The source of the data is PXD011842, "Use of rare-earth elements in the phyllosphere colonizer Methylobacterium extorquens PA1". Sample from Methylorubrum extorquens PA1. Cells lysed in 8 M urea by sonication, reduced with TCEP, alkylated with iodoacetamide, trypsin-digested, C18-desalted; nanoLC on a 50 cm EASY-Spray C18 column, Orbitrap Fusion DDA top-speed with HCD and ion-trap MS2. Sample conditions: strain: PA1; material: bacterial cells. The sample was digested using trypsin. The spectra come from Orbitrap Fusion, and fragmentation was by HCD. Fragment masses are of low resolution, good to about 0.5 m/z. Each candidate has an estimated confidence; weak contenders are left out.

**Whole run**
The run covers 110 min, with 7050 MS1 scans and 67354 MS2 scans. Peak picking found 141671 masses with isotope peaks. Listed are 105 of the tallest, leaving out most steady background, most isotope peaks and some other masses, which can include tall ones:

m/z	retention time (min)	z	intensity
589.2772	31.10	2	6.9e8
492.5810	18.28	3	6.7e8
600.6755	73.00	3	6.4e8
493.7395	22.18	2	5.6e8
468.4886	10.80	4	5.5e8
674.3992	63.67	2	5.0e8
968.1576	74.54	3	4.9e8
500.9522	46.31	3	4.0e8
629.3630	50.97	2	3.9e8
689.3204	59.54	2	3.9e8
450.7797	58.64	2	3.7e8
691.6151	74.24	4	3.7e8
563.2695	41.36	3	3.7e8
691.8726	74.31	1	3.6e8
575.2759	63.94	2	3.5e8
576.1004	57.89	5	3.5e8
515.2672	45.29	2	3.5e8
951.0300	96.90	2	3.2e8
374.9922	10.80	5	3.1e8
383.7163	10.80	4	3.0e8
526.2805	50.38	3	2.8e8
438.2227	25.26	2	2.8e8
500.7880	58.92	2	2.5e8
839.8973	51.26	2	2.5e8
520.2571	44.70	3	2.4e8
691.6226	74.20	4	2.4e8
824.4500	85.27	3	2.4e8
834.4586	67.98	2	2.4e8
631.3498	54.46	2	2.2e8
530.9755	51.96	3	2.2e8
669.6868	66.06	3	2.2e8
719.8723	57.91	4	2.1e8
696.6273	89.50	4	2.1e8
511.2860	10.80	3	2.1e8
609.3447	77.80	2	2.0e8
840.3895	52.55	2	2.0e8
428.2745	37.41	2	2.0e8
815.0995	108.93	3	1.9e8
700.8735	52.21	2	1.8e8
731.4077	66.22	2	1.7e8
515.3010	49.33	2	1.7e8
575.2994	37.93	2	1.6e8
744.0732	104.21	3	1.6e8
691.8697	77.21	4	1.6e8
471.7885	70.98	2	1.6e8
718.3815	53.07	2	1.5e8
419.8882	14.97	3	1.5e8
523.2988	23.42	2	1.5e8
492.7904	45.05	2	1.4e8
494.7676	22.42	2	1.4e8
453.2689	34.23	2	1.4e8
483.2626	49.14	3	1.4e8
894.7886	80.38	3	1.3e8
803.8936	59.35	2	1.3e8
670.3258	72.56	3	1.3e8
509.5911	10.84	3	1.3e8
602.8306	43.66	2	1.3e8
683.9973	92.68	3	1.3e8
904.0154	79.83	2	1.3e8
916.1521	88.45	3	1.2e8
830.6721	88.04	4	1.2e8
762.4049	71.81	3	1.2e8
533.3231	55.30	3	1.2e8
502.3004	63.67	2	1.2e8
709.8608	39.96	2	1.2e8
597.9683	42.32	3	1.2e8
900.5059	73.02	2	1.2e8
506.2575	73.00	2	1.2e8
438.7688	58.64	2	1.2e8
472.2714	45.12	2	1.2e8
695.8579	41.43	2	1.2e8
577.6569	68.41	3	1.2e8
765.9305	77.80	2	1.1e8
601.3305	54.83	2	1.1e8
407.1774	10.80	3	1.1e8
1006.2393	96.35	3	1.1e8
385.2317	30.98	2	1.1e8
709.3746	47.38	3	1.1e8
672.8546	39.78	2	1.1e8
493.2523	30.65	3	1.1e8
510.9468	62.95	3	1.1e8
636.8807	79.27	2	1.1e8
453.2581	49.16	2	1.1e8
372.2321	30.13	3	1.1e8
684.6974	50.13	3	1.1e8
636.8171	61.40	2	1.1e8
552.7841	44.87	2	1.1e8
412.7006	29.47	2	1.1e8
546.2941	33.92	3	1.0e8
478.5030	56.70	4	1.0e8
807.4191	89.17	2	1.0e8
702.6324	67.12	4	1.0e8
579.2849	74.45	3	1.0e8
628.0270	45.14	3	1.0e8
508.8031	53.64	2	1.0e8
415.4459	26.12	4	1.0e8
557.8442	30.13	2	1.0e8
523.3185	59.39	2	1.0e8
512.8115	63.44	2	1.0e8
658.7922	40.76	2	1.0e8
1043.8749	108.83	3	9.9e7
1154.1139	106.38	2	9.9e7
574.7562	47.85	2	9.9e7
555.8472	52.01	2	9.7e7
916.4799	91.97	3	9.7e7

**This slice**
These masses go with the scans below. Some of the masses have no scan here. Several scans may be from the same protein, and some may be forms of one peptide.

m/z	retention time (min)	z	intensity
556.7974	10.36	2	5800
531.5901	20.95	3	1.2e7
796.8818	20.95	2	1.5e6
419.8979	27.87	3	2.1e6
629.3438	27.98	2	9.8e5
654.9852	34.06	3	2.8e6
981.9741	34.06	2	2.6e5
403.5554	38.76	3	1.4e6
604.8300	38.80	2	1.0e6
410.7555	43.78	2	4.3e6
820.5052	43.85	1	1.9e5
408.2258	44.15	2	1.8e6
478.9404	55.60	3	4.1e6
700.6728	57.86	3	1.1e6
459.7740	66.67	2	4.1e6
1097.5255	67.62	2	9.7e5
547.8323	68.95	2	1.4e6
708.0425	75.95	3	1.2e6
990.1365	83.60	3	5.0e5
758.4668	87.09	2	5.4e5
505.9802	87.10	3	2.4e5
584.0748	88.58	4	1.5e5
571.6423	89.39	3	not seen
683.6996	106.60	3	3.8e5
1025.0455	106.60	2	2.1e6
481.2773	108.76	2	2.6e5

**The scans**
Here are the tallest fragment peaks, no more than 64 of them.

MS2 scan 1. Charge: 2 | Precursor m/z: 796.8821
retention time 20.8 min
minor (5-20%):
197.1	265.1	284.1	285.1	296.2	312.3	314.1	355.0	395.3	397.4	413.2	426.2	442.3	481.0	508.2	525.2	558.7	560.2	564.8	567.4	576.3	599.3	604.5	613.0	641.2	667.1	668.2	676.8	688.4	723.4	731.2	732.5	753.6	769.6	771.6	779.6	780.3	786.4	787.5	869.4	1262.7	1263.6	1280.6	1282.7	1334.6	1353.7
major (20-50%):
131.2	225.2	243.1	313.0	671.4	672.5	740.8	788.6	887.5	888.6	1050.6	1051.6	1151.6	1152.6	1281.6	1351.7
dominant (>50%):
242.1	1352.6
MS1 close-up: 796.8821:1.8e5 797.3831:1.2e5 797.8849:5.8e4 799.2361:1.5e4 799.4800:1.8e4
Matched peaks: y4 at 426.2; y7 at 671.4; y8 at 786.4; y9 at 887.5; y10 at 1050.6; y11 at 1151.6; y11++ at 576.3; y12 at 1280.6; y13 at 1351.7; b2 at 242.1; b4 at 442.3; y9-H2O at 869.4; y11-H2O++ at 567.4; y12-H2O at 1262.7; y13-NH3 at 1334.6; b2-NH3 at 225.2; b3-NH3 at 296.2; b5-H2O at 525.2; b6-H2O at 688.4; a13 at 1281.6; y8 isotope at 787.5
Possible peptides:
- LQAETYTDGSTAAHK | confident, 99%

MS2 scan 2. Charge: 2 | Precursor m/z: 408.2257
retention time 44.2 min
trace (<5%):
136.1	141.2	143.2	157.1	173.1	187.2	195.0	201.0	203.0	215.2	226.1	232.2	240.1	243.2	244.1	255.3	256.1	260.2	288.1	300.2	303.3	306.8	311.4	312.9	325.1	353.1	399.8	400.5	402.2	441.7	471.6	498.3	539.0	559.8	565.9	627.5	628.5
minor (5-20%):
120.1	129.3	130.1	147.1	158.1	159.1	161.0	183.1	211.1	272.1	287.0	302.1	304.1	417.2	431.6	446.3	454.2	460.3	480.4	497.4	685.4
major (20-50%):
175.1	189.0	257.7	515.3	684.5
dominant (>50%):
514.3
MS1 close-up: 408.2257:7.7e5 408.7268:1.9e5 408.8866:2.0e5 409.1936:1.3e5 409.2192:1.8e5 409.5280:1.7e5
Matched peaks: y1 at 175.1; y2 at 304.1; y3 at 417.2; y4 at 514.3; y4++ at 257.7; y6 at 684.5; b2 at 189.0; b3 at 302.1; a2 at 161.0; y4 isotope at 515.3; y6 isotope at 685.4
Possible peptides:
- MGLPIER | confident, 99%

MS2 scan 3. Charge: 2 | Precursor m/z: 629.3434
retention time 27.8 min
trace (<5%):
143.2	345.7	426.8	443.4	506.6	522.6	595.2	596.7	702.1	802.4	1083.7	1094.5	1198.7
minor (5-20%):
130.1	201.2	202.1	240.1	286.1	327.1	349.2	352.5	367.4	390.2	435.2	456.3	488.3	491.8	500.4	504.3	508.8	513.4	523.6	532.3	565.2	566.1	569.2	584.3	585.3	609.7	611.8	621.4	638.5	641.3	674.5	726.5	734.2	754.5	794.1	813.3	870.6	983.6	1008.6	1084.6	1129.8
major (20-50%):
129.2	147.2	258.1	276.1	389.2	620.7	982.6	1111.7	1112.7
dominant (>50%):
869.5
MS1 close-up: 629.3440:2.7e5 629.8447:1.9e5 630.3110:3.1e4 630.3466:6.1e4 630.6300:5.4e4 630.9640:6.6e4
Matched peaks: y1 at 147.2; y2 at 276.1; y3 at 389.2; y4 at 504.3; y6 at 674.5; y8 at 802.4; b3 at 327.1; b4 at 456.3; b5 at 513.4; b6 at 584.3; b7 at 641.3; b8 at 754.5; b9 at 869.5; b9++ at 435.2; b10 at 982.6; b11 at 1111.7; y2-H2O at 258.1; y11-NH3 at 1084.6; b11-NH3 at 1094.5; a1 at 129.2; a8 at 726.5; y3 isotope at 390.2; b6 isotope at 585.3; b9 isotope at 870.6; b10 isotope at 983.6; b11 isotope at 1112.7
Possible peptides:
- RVAEGAGIDLEK | confident, 99%

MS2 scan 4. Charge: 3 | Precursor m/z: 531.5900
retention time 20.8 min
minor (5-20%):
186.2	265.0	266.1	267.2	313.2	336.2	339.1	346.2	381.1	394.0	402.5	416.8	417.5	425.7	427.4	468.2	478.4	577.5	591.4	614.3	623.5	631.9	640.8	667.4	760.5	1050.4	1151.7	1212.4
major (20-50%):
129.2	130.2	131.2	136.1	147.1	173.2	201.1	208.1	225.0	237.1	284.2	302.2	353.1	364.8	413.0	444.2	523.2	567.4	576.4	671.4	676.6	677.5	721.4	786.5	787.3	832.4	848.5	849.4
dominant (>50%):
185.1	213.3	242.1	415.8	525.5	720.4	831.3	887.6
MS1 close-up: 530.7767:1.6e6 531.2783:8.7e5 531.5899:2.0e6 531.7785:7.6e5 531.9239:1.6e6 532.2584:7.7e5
The same neutral mass as scan 1, in a different charge state and at about the same time. Recurring here: scan 1's b2, y7, y8, y9, y10, y11 and y11++.
Matched peaks: y1 at 147.1; y2 at 284.2; y6 at 614.3; y7 at 671.4; y7++ at 336.2; y8 at 786.5; y8++ at 394.0; y9 at 887.6; y9++ at 444.2; y10 at 1050.4; y11 at 1151.7; y11++ at 576.4; y12++ at 640.8; y13++ at 676.6; b2 at 242.1; b3 at 313.2; y1-H2O at 129.2; y2-H2O at 266.1; y12-H2O++ at 631.9; y13-H2O++ at 667.4; immonium Y at 136.1
Possible peptides:
- LQAETYTDGSTAAHK | confident, 99%

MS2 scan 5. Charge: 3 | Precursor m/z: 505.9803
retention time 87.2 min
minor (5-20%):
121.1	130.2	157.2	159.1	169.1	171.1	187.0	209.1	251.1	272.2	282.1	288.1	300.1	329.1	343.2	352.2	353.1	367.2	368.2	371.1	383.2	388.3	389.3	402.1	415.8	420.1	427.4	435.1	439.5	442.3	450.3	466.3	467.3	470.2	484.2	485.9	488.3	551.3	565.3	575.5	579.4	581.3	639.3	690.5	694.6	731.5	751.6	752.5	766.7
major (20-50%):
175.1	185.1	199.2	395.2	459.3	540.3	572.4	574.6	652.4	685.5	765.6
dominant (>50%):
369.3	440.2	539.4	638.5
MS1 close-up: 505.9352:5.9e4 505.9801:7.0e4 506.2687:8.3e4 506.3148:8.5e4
Matched peaks: y1 at 175.1; y2 at 272.2; y3 at 369.3; y4 at 440.2; y5 at 539.4; y6 at 638.5; y7 at 751.6; b2 at 185.1; b3 at 300.1; b5 at 484.2; b6 at 581.3; b7 at 652.4; b8 at 765.6; b12++ at 574.6; y3-NH3 at 352.2; b5-H2O at 466.3; a4 at 343.2; y5 isotope at 540.3; y6 isotope at 639.3; b8 isotope at 766.7
Possible peptides:
- IADAIPALIVVAPPR | confident, 99%

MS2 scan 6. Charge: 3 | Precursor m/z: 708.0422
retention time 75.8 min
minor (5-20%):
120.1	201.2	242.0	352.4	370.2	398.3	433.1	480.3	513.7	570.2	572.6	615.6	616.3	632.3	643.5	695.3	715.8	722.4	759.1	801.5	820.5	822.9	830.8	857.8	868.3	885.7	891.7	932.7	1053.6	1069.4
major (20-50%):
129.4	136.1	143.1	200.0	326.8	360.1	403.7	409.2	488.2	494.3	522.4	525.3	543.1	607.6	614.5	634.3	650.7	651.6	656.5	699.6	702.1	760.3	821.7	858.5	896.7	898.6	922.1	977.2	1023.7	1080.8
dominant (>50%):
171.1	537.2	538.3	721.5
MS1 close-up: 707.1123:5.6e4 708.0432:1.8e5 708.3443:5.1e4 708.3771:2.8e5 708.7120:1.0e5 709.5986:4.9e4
Matched peaks: y3 at 409.2; y4 at 480.3; y5 at 537.2; y6 at 650.7; y7 at 721.5; y8 at 820.5; y9 at 891.7; y13++ at 695.3; b2 at 171.1; b3 at 242.0; b4 at 370.2; b6 at 570.2; b8 at 896.7; b11++ at 616.3; b17++ at 857.8; y6-H2O at 632.3; b11-H2O++ at 607.6; a2 at 143.1; immonium F at 120.1; immonium Y at 136.1; y7 isotope at 722.4
Possible peptides:
- VAAQTVYYFTSAVALGAPHR | confident, 99%

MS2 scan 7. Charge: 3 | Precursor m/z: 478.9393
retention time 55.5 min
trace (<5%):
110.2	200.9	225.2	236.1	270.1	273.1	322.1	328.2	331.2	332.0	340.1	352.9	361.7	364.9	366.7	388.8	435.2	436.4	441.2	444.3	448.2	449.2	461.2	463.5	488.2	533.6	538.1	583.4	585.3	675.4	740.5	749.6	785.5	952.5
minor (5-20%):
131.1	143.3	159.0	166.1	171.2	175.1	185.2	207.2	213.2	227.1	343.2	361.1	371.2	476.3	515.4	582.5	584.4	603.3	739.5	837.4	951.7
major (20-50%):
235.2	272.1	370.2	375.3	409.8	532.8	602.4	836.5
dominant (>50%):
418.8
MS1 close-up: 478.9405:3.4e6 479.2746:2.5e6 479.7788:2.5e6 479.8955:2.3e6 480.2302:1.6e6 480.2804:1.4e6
Matched peaks: y1 at 175.1; y3 at 331.2; y3++ at 166.1; y4 at 444.3; y5 at 515.4; y6 at 602.4; y7 at 739.5; y7++ at 370.2; y8 at 836.5; y8++ at 418.8; y9 at 951.7; y9++ at 476.3; y10++ at 532.8; y11++ at 582.5; b2 at 159.0; b3 at 272.1; y6-H2O at 584.4; y8-H2O++ at 409.8; a2 at 131.1; immonium H at 110.2; y6-H2O isotope at 585.3; y6 isotope at 603.3; y7 isotope at 740.5; y8 isotope at 837.4; y9 isotope at 952.5
Possible peptides:
- TGLVLDPHSAIGVR | confident, 99%

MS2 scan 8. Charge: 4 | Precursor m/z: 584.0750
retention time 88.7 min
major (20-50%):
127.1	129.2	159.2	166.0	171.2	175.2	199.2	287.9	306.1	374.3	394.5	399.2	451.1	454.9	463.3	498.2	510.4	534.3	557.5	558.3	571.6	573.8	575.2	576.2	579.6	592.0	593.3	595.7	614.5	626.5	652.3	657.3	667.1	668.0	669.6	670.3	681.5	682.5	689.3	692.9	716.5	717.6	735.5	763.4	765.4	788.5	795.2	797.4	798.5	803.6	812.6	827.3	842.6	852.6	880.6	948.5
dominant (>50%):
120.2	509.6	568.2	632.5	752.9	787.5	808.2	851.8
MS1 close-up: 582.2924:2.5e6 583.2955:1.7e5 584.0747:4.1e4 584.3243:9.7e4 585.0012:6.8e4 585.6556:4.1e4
Matched peaks: y1 at 175.2; y3 at 374.3; y6 at 716.5; y7 at 787.5; y7++ at 394.5; y11++ at 593.3; y12++ at 667.1; y16++ at 851.8; y16+++ at 568.2; b6 at 632.5; b11++ at 575.2; b6-H2O at 614.5; immonium F at 120.2; immonium W at 159.2; y7 isotope at 788.5
Possible peptides:
- KVSFAVPTGNFGDILAGWVAKR | fairly confident, 90%

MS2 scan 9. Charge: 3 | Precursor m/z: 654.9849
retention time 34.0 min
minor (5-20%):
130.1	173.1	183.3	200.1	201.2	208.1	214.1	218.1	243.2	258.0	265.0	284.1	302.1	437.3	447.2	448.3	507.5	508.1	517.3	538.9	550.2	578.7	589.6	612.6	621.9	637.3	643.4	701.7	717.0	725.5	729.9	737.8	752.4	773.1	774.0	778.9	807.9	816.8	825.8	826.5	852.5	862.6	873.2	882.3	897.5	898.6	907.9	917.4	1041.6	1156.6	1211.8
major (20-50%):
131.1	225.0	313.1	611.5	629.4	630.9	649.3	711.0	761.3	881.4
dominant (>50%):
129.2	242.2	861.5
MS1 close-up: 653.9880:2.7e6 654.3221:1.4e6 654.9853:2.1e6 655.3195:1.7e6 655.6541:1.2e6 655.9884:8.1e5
Relative to scan 1, this peptide measures about 370.18 Da heavier. Recurring here: that scan's b2. Shifted by that mass, divided by the ion's charge: scan 1's y7 to 1041.6 (y11 here), y8 to 1156.6 (y12 here), y11++ to 761.3 (y15++ here).
Matched peaks: y5 at 517.3; y7 at 725.5; y9 at 897.5; y11 at 1041.6; y12 at 1156.6; y12++ at 578.7; y13++ at 629.4; y14++ at 711.0; y15++ at 761.3; y15+++ at 508.1; y16++ at 825.8; y17++ at 861.5; b2 at 242.2; b3 at 313.1; b17++ at 873.2; y2-H2O at 201.2; y6-NH3 at 637.3; y15-H2O++ at 752.4; y17-H2O++ at 852.5; b2-NH3 at 225.0; b15-H2O++ at 778.9; a2 at 214.1; p-H2O+++ at 649.3
Possible peptides:
- LQAETYTDGSTAAHKVAAE | confident, 99%

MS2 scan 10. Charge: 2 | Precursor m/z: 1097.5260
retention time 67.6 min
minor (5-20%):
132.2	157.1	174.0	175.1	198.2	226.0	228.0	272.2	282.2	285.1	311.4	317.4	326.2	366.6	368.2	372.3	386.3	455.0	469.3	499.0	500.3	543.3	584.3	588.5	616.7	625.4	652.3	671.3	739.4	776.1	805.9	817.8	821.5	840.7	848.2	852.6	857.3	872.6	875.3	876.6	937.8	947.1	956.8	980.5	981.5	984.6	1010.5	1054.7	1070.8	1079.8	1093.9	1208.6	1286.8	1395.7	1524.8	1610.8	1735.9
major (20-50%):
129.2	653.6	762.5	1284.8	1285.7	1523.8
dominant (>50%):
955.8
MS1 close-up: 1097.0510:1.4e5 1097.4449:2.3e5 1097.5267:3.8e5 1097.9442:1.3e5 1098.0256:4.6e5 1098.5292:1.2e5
Matched peaks: y1 at 175.1; y5 at 652.3; y6 at 739.4; y7 at 852.6; y8 at 980.5; y10 at 1208.6; y13 at 1523.8; y13++ at 762.5; y14 at 1610.8; y14++ at 805.9; y17++ at 955.8; b2 at 157.1; b3 at 285.1; b6 at 584.3; b7 at 671.3; y18-H2O++ at 1010.5; a2 at 129.2; y13 isotope at 1524.8
Possible peptides:
- GVQPTTSPSMDIQISSNFER | confident, 99%

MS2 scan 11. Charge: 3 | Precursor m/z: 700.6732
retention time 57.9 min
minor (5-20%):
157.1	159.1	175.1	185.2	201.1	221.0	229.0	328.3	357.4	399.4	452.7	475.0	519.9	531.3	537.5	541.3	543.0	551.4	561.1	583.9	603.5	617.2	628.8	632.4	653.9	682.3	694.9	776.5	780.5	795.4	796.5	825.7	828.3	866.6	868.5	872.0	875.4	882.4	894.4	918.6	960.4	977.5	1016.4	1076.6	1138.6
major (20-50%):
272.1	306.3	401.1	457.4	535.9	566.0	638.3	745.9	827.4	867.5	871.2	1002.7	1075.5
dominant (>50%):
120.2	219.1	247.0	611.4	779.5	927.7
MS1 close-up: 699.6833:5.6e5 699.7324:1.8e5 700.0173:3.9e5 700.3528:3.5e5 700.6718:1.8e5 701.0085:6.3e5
Matched peaks: y1 at 175.1; y2 at 272.1; y3 at 401.1; y3++ at 201.1; y5 at 611.4; y5++ at 306.3; y6 at 682.3; y7 at 779.5; y8 at 894.4; y10 at 1138.6; y11++ at 638.3; y15++ at 827.4; y16++ at 871.2; y17++ at 927.7; b2 at 247.0; y1-H2O at 157.1; b2-H2O at 229.0; a2 at 219.1; p-H2O+++ at 694.9; immonium F at 120.2; y7 isotope at 780.5
Possible peptides:
- FVLSYGASHEDDPAPIEPR | confident, 99%

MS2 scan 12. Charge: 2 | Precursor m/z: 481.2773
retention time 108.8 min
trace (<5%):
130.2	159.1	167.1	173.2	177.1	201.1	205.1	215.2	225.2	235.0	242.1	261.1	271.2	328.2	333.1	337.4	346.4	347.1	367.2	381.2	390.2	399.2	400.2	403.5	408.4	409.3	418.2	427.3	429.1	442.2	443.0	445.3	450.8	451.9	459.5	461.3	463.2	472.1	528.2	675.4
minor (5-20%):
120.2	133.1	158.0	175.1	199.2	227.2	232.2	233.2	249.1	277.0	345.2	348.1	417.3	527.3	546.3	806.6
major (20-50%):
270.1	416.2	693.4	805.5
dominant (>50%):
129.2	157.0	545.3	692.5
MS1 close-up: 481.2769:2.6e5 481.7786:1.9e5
Matched peaks: y1 at 175.1; y2 at 232.2; y3 at 345.2; y4 at 416.2; y5 at 545.3; y6 at 692.5; y7 at 805.5; b1 at 157.0; b2 at 270.1; y2-NH3 at 215.2; y3-NH3 at 328.2; y5-H2O at 527.3; a1 at 129.2; a2 at 242.1; immonium F at 120.2; y6 isotope at 693.4; y7 isotope at 806.6
Possible peptides:
- (+43.01)-LLFEALGR | fairly confident, 90%

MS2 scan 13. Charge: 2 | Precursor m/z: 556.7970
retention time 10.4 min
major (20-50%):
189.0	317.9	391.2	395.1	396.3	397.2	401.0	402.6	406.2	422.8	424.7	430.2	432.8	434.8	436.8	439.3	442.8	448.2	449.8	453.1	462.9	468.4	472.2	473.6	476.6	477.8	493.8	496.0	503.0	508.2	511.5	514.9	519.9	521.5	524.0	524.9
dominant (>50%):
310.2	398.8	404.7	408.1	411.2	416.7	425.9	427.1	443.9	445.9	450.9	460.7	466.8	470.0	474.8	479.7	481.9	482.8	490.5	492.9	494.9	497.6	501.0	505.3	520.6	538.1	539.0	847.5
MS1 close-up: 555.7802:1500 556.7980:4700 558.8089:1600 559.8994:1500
Matched peaks: no assignments
Possible peptides: no confident match

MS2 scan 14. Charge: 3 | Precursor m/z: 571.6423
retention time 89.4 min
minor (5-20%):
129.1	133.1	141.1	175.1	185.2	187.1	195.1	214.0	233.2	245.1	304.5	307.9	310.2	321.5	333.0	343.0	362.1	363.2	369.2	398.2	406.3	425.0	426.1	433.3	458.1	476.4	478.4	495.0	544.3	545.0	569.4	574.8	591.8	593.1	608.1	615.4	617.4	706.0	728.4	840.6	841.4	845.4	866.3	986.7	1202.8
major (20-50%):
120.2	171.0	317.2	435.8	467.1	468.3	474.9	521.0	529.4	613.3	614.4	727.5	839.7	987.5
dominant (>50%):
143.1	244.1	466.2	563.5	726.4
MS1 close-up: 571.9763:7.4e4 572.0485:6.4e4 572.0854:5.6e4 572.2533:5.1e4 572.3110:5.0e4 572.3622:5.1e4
Matched peaks: y1 at 175.1; y3 at 369.2; y3++ at 185.2; y4 at 466.2; y5 at 613.3; y6 at 726.4; y8 at 986.7; b2 at 171.0; b9 at 987.5; a2 at 143.1; immonium F at 120.2; y4 isotope at 467.1
Possible peptides:
- GLDQVDVFILFPHGR | confident, 99%

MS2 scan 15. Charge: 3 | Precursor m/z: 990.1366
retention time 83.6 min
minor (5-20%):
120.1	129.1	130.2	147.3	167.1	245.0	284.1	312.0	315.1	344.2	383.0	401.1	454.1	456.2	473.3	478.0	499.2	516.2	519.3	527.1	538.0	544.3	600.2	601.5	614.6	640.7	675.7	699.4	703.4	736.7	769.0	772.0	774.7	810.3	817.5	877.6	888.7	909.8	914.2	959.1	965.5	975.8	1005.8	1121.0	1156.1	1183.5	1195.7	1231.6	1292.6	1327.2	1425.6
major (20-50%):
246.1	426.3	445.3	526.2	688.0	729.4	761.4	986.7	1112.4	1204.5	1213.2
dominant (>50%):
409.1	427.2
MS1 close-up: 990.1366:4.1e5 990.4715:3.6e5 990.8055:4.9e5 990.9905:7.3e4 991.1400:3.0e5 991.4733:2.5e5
Matched peaks: y1 at 147.3; y2 at 246.1; y4 at 473.3; y5 at 601.5; y6 at 761.4; y17++ at 965.5; y20++ at 1121.0; y21++ at 1156.1; y22++ at 1213.2; y25+++ at 909.8; b3 at 344.2; b4 at 445.3; b5 at 544.3; b7 at 729.4; y1-H2O at 129.1; y1-NH3 at 130.2; y11-NH3 at 1292.6; b4-H2O at 427.2; b5-H2O at 526.2; immonium F at 120.1; b5-H2O isotope at 527.1
Possible peptides:
- (-17.03)-QMTTVNAPNVHALAIDGNFDDC(+57.02)QNIVK | fairly confident, 90%

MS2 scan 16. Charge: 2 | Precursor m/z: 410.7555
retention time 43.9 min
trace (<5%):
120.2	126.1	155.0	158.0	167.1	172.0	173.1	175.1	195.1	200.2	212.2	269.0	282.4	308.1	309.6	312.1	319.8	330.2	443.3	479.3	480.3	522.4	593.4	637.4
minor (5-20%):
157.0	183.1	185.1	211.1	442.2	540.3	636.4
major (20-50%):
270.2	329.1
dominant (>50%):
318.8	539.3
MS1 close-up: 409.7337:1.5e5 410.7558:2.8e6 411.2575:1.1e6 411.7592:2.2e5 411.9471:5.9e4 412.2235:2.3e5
Matched peaks: y1 at 175.1; y3 at 329.1; y4 at 442.2; y5 at 539.3; y5++ at 270.2; y6 at 636.4; y6++ at 318.8; b2 at 185.1; y3-NH3 at 312.1; y1-H2O or a2 at 157.0; y4 isotope at 443.3; y5 isotope at 540.3; y6 isotope at 637.4
Possible peptides:
- ALPPLPGR | confident, 99%

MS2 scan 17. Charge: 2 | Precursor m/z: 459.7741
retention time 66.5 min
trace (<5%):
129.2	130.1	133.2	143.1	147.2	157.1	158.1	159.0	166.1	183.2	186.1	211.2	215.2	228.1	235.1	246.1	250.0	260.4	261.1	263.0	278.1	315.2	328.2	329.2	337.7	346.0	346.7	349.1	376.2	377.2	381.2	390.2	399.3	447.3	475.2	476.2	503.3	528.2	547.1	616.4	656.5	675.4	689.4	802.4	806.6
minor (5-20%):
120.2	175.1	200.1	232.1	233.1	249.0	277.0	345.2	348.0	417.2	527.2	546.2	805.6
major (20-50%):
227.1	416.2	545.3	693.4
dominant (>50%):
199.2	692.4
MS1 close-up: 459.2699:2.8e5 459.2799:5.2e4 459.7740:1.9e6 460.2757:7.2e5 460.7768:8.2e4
Relative to scan 12, this peptide measures about 43.01 Da lighter. Shared peaks include that scan's y1, y2, y3, y4, y5, y6 and y7. Shifted by that mass: that scan's b2 to 227.1.
Matched peaks: y1 at 175.1; y2 at 232.1; y3 at 345.2; y4 at 416.2; y5 at 545.3; y6 at 692.4; y6++ at 346.7; y7 at 805.6; b2 at 227.1; b4 at 503.3; y2-NH3 at 215.2; y3-NH3 at 328.2; y4-NH3 at 399.3; y5-H2O at 527.2; a2 at 199.2; a4 at 475.2; immonium F at 120.2; y4 isotope at 417.2; y5 isotope at 546.2; y6 isotope at 693.4; y7 isotope at 806.6
Possible peptides:
- LLFEALGR | confident, 99%

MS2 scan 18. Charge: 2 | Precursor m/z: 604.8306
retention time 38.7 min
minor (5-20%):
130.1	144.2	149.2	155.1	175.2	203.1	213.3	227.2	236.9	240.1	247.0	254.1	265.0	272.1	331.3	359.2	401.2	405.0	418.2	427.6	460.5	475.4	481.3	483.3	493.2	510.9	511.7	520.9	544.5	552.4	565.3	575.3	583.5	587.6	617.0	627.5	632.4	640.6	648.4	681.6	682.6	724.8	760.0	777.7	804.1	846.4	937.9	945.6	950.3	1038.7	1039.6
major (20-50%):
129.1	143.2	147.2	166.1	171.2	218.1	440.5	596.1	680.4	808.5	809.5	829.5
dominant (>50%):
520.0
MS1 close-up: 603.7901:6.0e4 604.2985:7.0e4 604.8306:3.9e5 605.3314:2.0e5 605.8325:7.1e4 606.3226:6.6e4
Matched peaks: y1 at 147.2; y2 at 218.1; y3 at 331.3; y4 at 418.2; y5 at 565.3; y6 at 680.4; y7 at 808.5; y7++ at 405.0; y9 at 1038.7; y9++ at 520.0; b2 at 171.2; b3 at 272.1; b4 at 401.2; y1-H2O at 129.1; b3-H2O at 254.1; a2 at 143.2; p-H2O++ at 596.1; y6 isotope at 681.6; y9 isotope at 1039.6
Possible peptides:
- GITEKDFSLAK | confident, 99%

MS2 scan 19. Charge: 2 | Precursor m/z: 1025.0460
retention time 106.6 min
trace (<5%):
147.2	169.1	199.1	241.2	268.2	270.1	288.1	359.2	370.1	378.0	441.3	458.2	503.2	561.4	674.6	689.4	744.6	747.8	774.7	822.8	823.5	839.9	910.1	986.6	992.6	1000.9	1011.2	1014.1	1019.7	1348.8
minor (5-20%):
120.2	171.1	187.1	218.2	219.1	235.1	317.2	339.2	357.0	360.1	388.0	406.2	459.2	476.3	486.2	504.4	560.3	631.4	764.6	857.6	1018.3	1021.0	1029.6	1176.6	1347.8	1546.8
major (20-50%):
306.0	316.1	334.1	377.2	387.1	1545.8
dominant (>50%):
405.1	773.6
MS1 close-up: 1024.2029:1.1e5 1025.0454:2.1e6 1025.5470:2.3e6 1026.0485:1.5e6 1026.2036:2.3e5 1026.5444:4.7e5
Matched peaks: y1 at 147.2; y2 at 218.2; y4 at 503.2; y5 at 560.3; y6 at 631.4; y7 at 744.6; y8 at 857.6; y10 at 1029.6; y11 at 1176.6; y13 at 1347.8; y15 at 1545.8; y15++ at 773.6; b2 at 187.1; b3 at 334.1; b4 at 405.1; b5 at 504.4; y15-H2O++ at 764.6; b2-H2O at 169.1; b3-H2O at 316.1; b4-H2O at 387.1; a3 at 306.0; a4 at 377.2; a5 at 476.3; a10 at 992.6; b5-H2O or y4-NH3 at 486.2; immonium F at 120.2; b4-H2O isotope at 388.0; b4 isotope at 406.2; y5 isotope at 561.4; y13 isotope at 1348.8
Possible peptides:
- VSFAVPTGNFGDILAGWVAK | confident, 99%

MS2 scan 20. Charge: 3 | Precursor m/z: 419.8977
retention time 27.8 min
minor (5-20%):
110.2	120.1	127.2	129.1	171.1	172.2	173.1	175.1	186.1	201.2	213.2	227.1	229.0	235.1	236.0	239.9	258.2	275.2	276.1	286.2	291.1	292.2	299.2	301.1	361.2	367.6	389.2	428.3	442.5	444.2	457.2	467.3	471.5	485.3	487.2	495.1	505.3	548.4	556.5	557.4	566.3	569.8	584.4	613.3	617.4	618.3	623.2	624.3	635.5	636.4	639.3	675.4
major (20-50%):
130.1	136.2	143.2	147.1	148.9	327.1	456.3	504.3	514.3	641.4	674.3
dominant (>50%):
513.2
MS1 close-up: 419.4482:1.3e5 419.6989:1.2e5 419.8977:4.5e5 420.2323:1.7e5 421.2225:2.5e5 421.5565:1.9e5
Same neutral mass as scan 3, in a different charge state and at about the same time. The peaks in common include that scan's b5, b6, b7, y1, y2, y3, y4 and y6.
Matched peaks: y1 at 147.1; y2 at 276.1; y3 at 389.2; y4 at 504.3; y5 at 617.4; y6 at 674.3; b4 at 456.3; b5 at 513.2; b6 at 584.4; b7 at 641.4; b11++ at 556.5; y1-NH3 at 130.1; y4-NH3 at 487.2; b6-H2O at 566.3; a3 at 299.2; a4 at 428.3; a5 at 485.3; a1 or y1-H2O at 129.1; y4 isotope at 505.3; b5 isotope at 514.3; y5 isotope at 618.3; y6 isotope at 675.4
Possible peptides:
- RVAEGAGIDLEK | confident, 99%

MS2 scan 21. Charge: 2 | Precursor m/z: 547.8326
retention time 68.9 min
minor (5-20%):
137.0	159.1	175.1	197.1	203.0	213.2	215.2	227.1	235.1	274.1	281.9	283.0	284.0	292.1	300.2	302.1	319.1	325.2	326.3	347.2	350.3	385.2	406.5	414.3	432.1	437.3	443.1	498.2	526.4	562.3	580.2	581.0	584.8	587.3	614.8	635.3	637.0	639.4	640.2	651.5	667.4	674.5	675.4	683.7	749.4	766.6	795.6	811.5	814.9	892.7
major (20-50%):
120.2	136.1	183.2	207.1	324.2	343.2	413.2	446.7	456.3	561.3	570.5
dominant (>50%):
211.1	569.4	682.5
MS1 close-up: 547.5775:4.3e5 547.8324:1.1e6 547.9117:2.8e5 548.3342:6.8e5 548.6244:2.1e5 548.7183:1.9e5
Matched peaks: y3 at 343.2; y4 at 456.3; y5 at 569.4; y6 at 682.5; y7 at 795.6; y8 at 892.7; y8++ at 446.7; b2 at 203.0; b3 at 300.2; b4 at 413.2; b5 at 526.4; b6 at 639.4; a4 at 385.2; y1 or a2 at 175.1; b4 isotope at 414.3; y5 isotope at 570.5; y6 isotope at 683.7
Possible peptides:
- SDPLILIPAR | confident, 99%

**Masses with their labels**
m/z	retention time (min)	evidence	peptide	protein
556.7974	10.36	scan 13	not assigned	-
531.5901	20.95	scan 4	LQAETYTDGSTAAHK	katA
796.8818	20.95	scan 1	LQAETYTDGSTAAHK	katA
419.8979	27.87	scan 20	RVAEGAGIDLEK	katA
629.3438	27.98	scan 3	RVAEGAGIDLEK	katA
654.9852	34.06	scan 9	LQAETYTDGSTAAHKVAAE	katA
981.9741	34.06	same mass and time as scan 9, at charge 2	LQAETYTDGSTAAHKVAAE	katA
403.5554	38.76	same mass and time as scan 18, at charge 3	GITEKDFSLAK	4a-hydroxytetrahydrobiopterin dehydratase (A0A1S1PAU0)
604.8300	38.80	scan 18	GITEKDFSLAK	4a-hydroxytetrahydrobiopterin dehydratase (A0A1S1PAU0)
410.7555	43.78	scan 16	ALPPLPGR	katA
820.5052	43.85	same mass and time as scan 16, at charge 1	ALPPLPGR	katA
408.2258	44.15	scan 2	MGLPIER	Threonine synthase (A0A1S1P8E9)
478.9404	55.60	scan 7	TGLVLDPHSAIGVR	Threonine synthase (A0A1S1P8E9)
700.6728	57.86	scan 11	FVLSYGASHEDDPAPIEPR	Trehalase (A0AAX3WI83)
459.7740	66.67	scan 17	LLFEALGR	Threonine synthase (A0A1S1P8E9)
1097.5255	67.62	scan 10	GVQPTTSPSMDIQISSNFER	Threonine synthase (A0A1S1P8E9)
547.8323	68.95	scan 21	SDPLILIPAR	kdsB
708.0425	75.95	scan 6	VAAQTVYYFTSAVALGAPHR	Threonine synthase (A0A1S1P8E9)
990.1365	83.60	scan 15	(-17.03)-QMTTVNAPNVHALAIDGNFDDC(+57.02)QNIVK	Threonine synthase (A0A1S1P8E9)
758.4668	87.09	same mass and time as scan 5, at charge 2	IADAIPALIVVAPPR	Host attachment protein (A0AAX3WAR3)
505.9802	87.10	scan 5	IADAIPALIVVAPPR	Host attachment protein (A0AAX3WAR3)
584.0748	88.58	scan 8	KVSFAVPTGNFGDILAGWVAKR	Threonine synthase (A0A1S1P8E9)
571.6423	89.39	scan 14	GLDQVDVFILFPHGR	Threonine synthase (A0A1S1P8E9)
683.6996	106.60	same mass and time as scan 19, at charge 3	VSFAVPTGNFGDILAGWVAK	Threonine synthase (A0A1S1P8E9)
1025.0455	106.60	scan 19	VSFAVPTGNFGDILAGWVAK	Threonine synthase (A0A1S1P8E9)
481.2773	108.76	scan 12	(+43.01)-LLFEALGR	Threonine synthase (A0A1S1P8E9)

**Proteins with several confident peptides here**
- Scans 1, 3, 4, 9, 16 and 20: 4 peptides of Catalase (katA, A0A1S1NVM4, Methylorubrum extorquens). These scans cover residues 484-495, 498-505 and 512-530 of its 530 residues.
- Scans 2, 6, 7, 8, 10, 12, 14, 15, 17 and 19: 9 peptides of Threonine synthase (BK022_13840, A0A1S1P8E9, Methylorubrum extorquens). These scans cover residues 154-168, 176-202, 227-275, 299-326 and 379-392 of its 470 residues.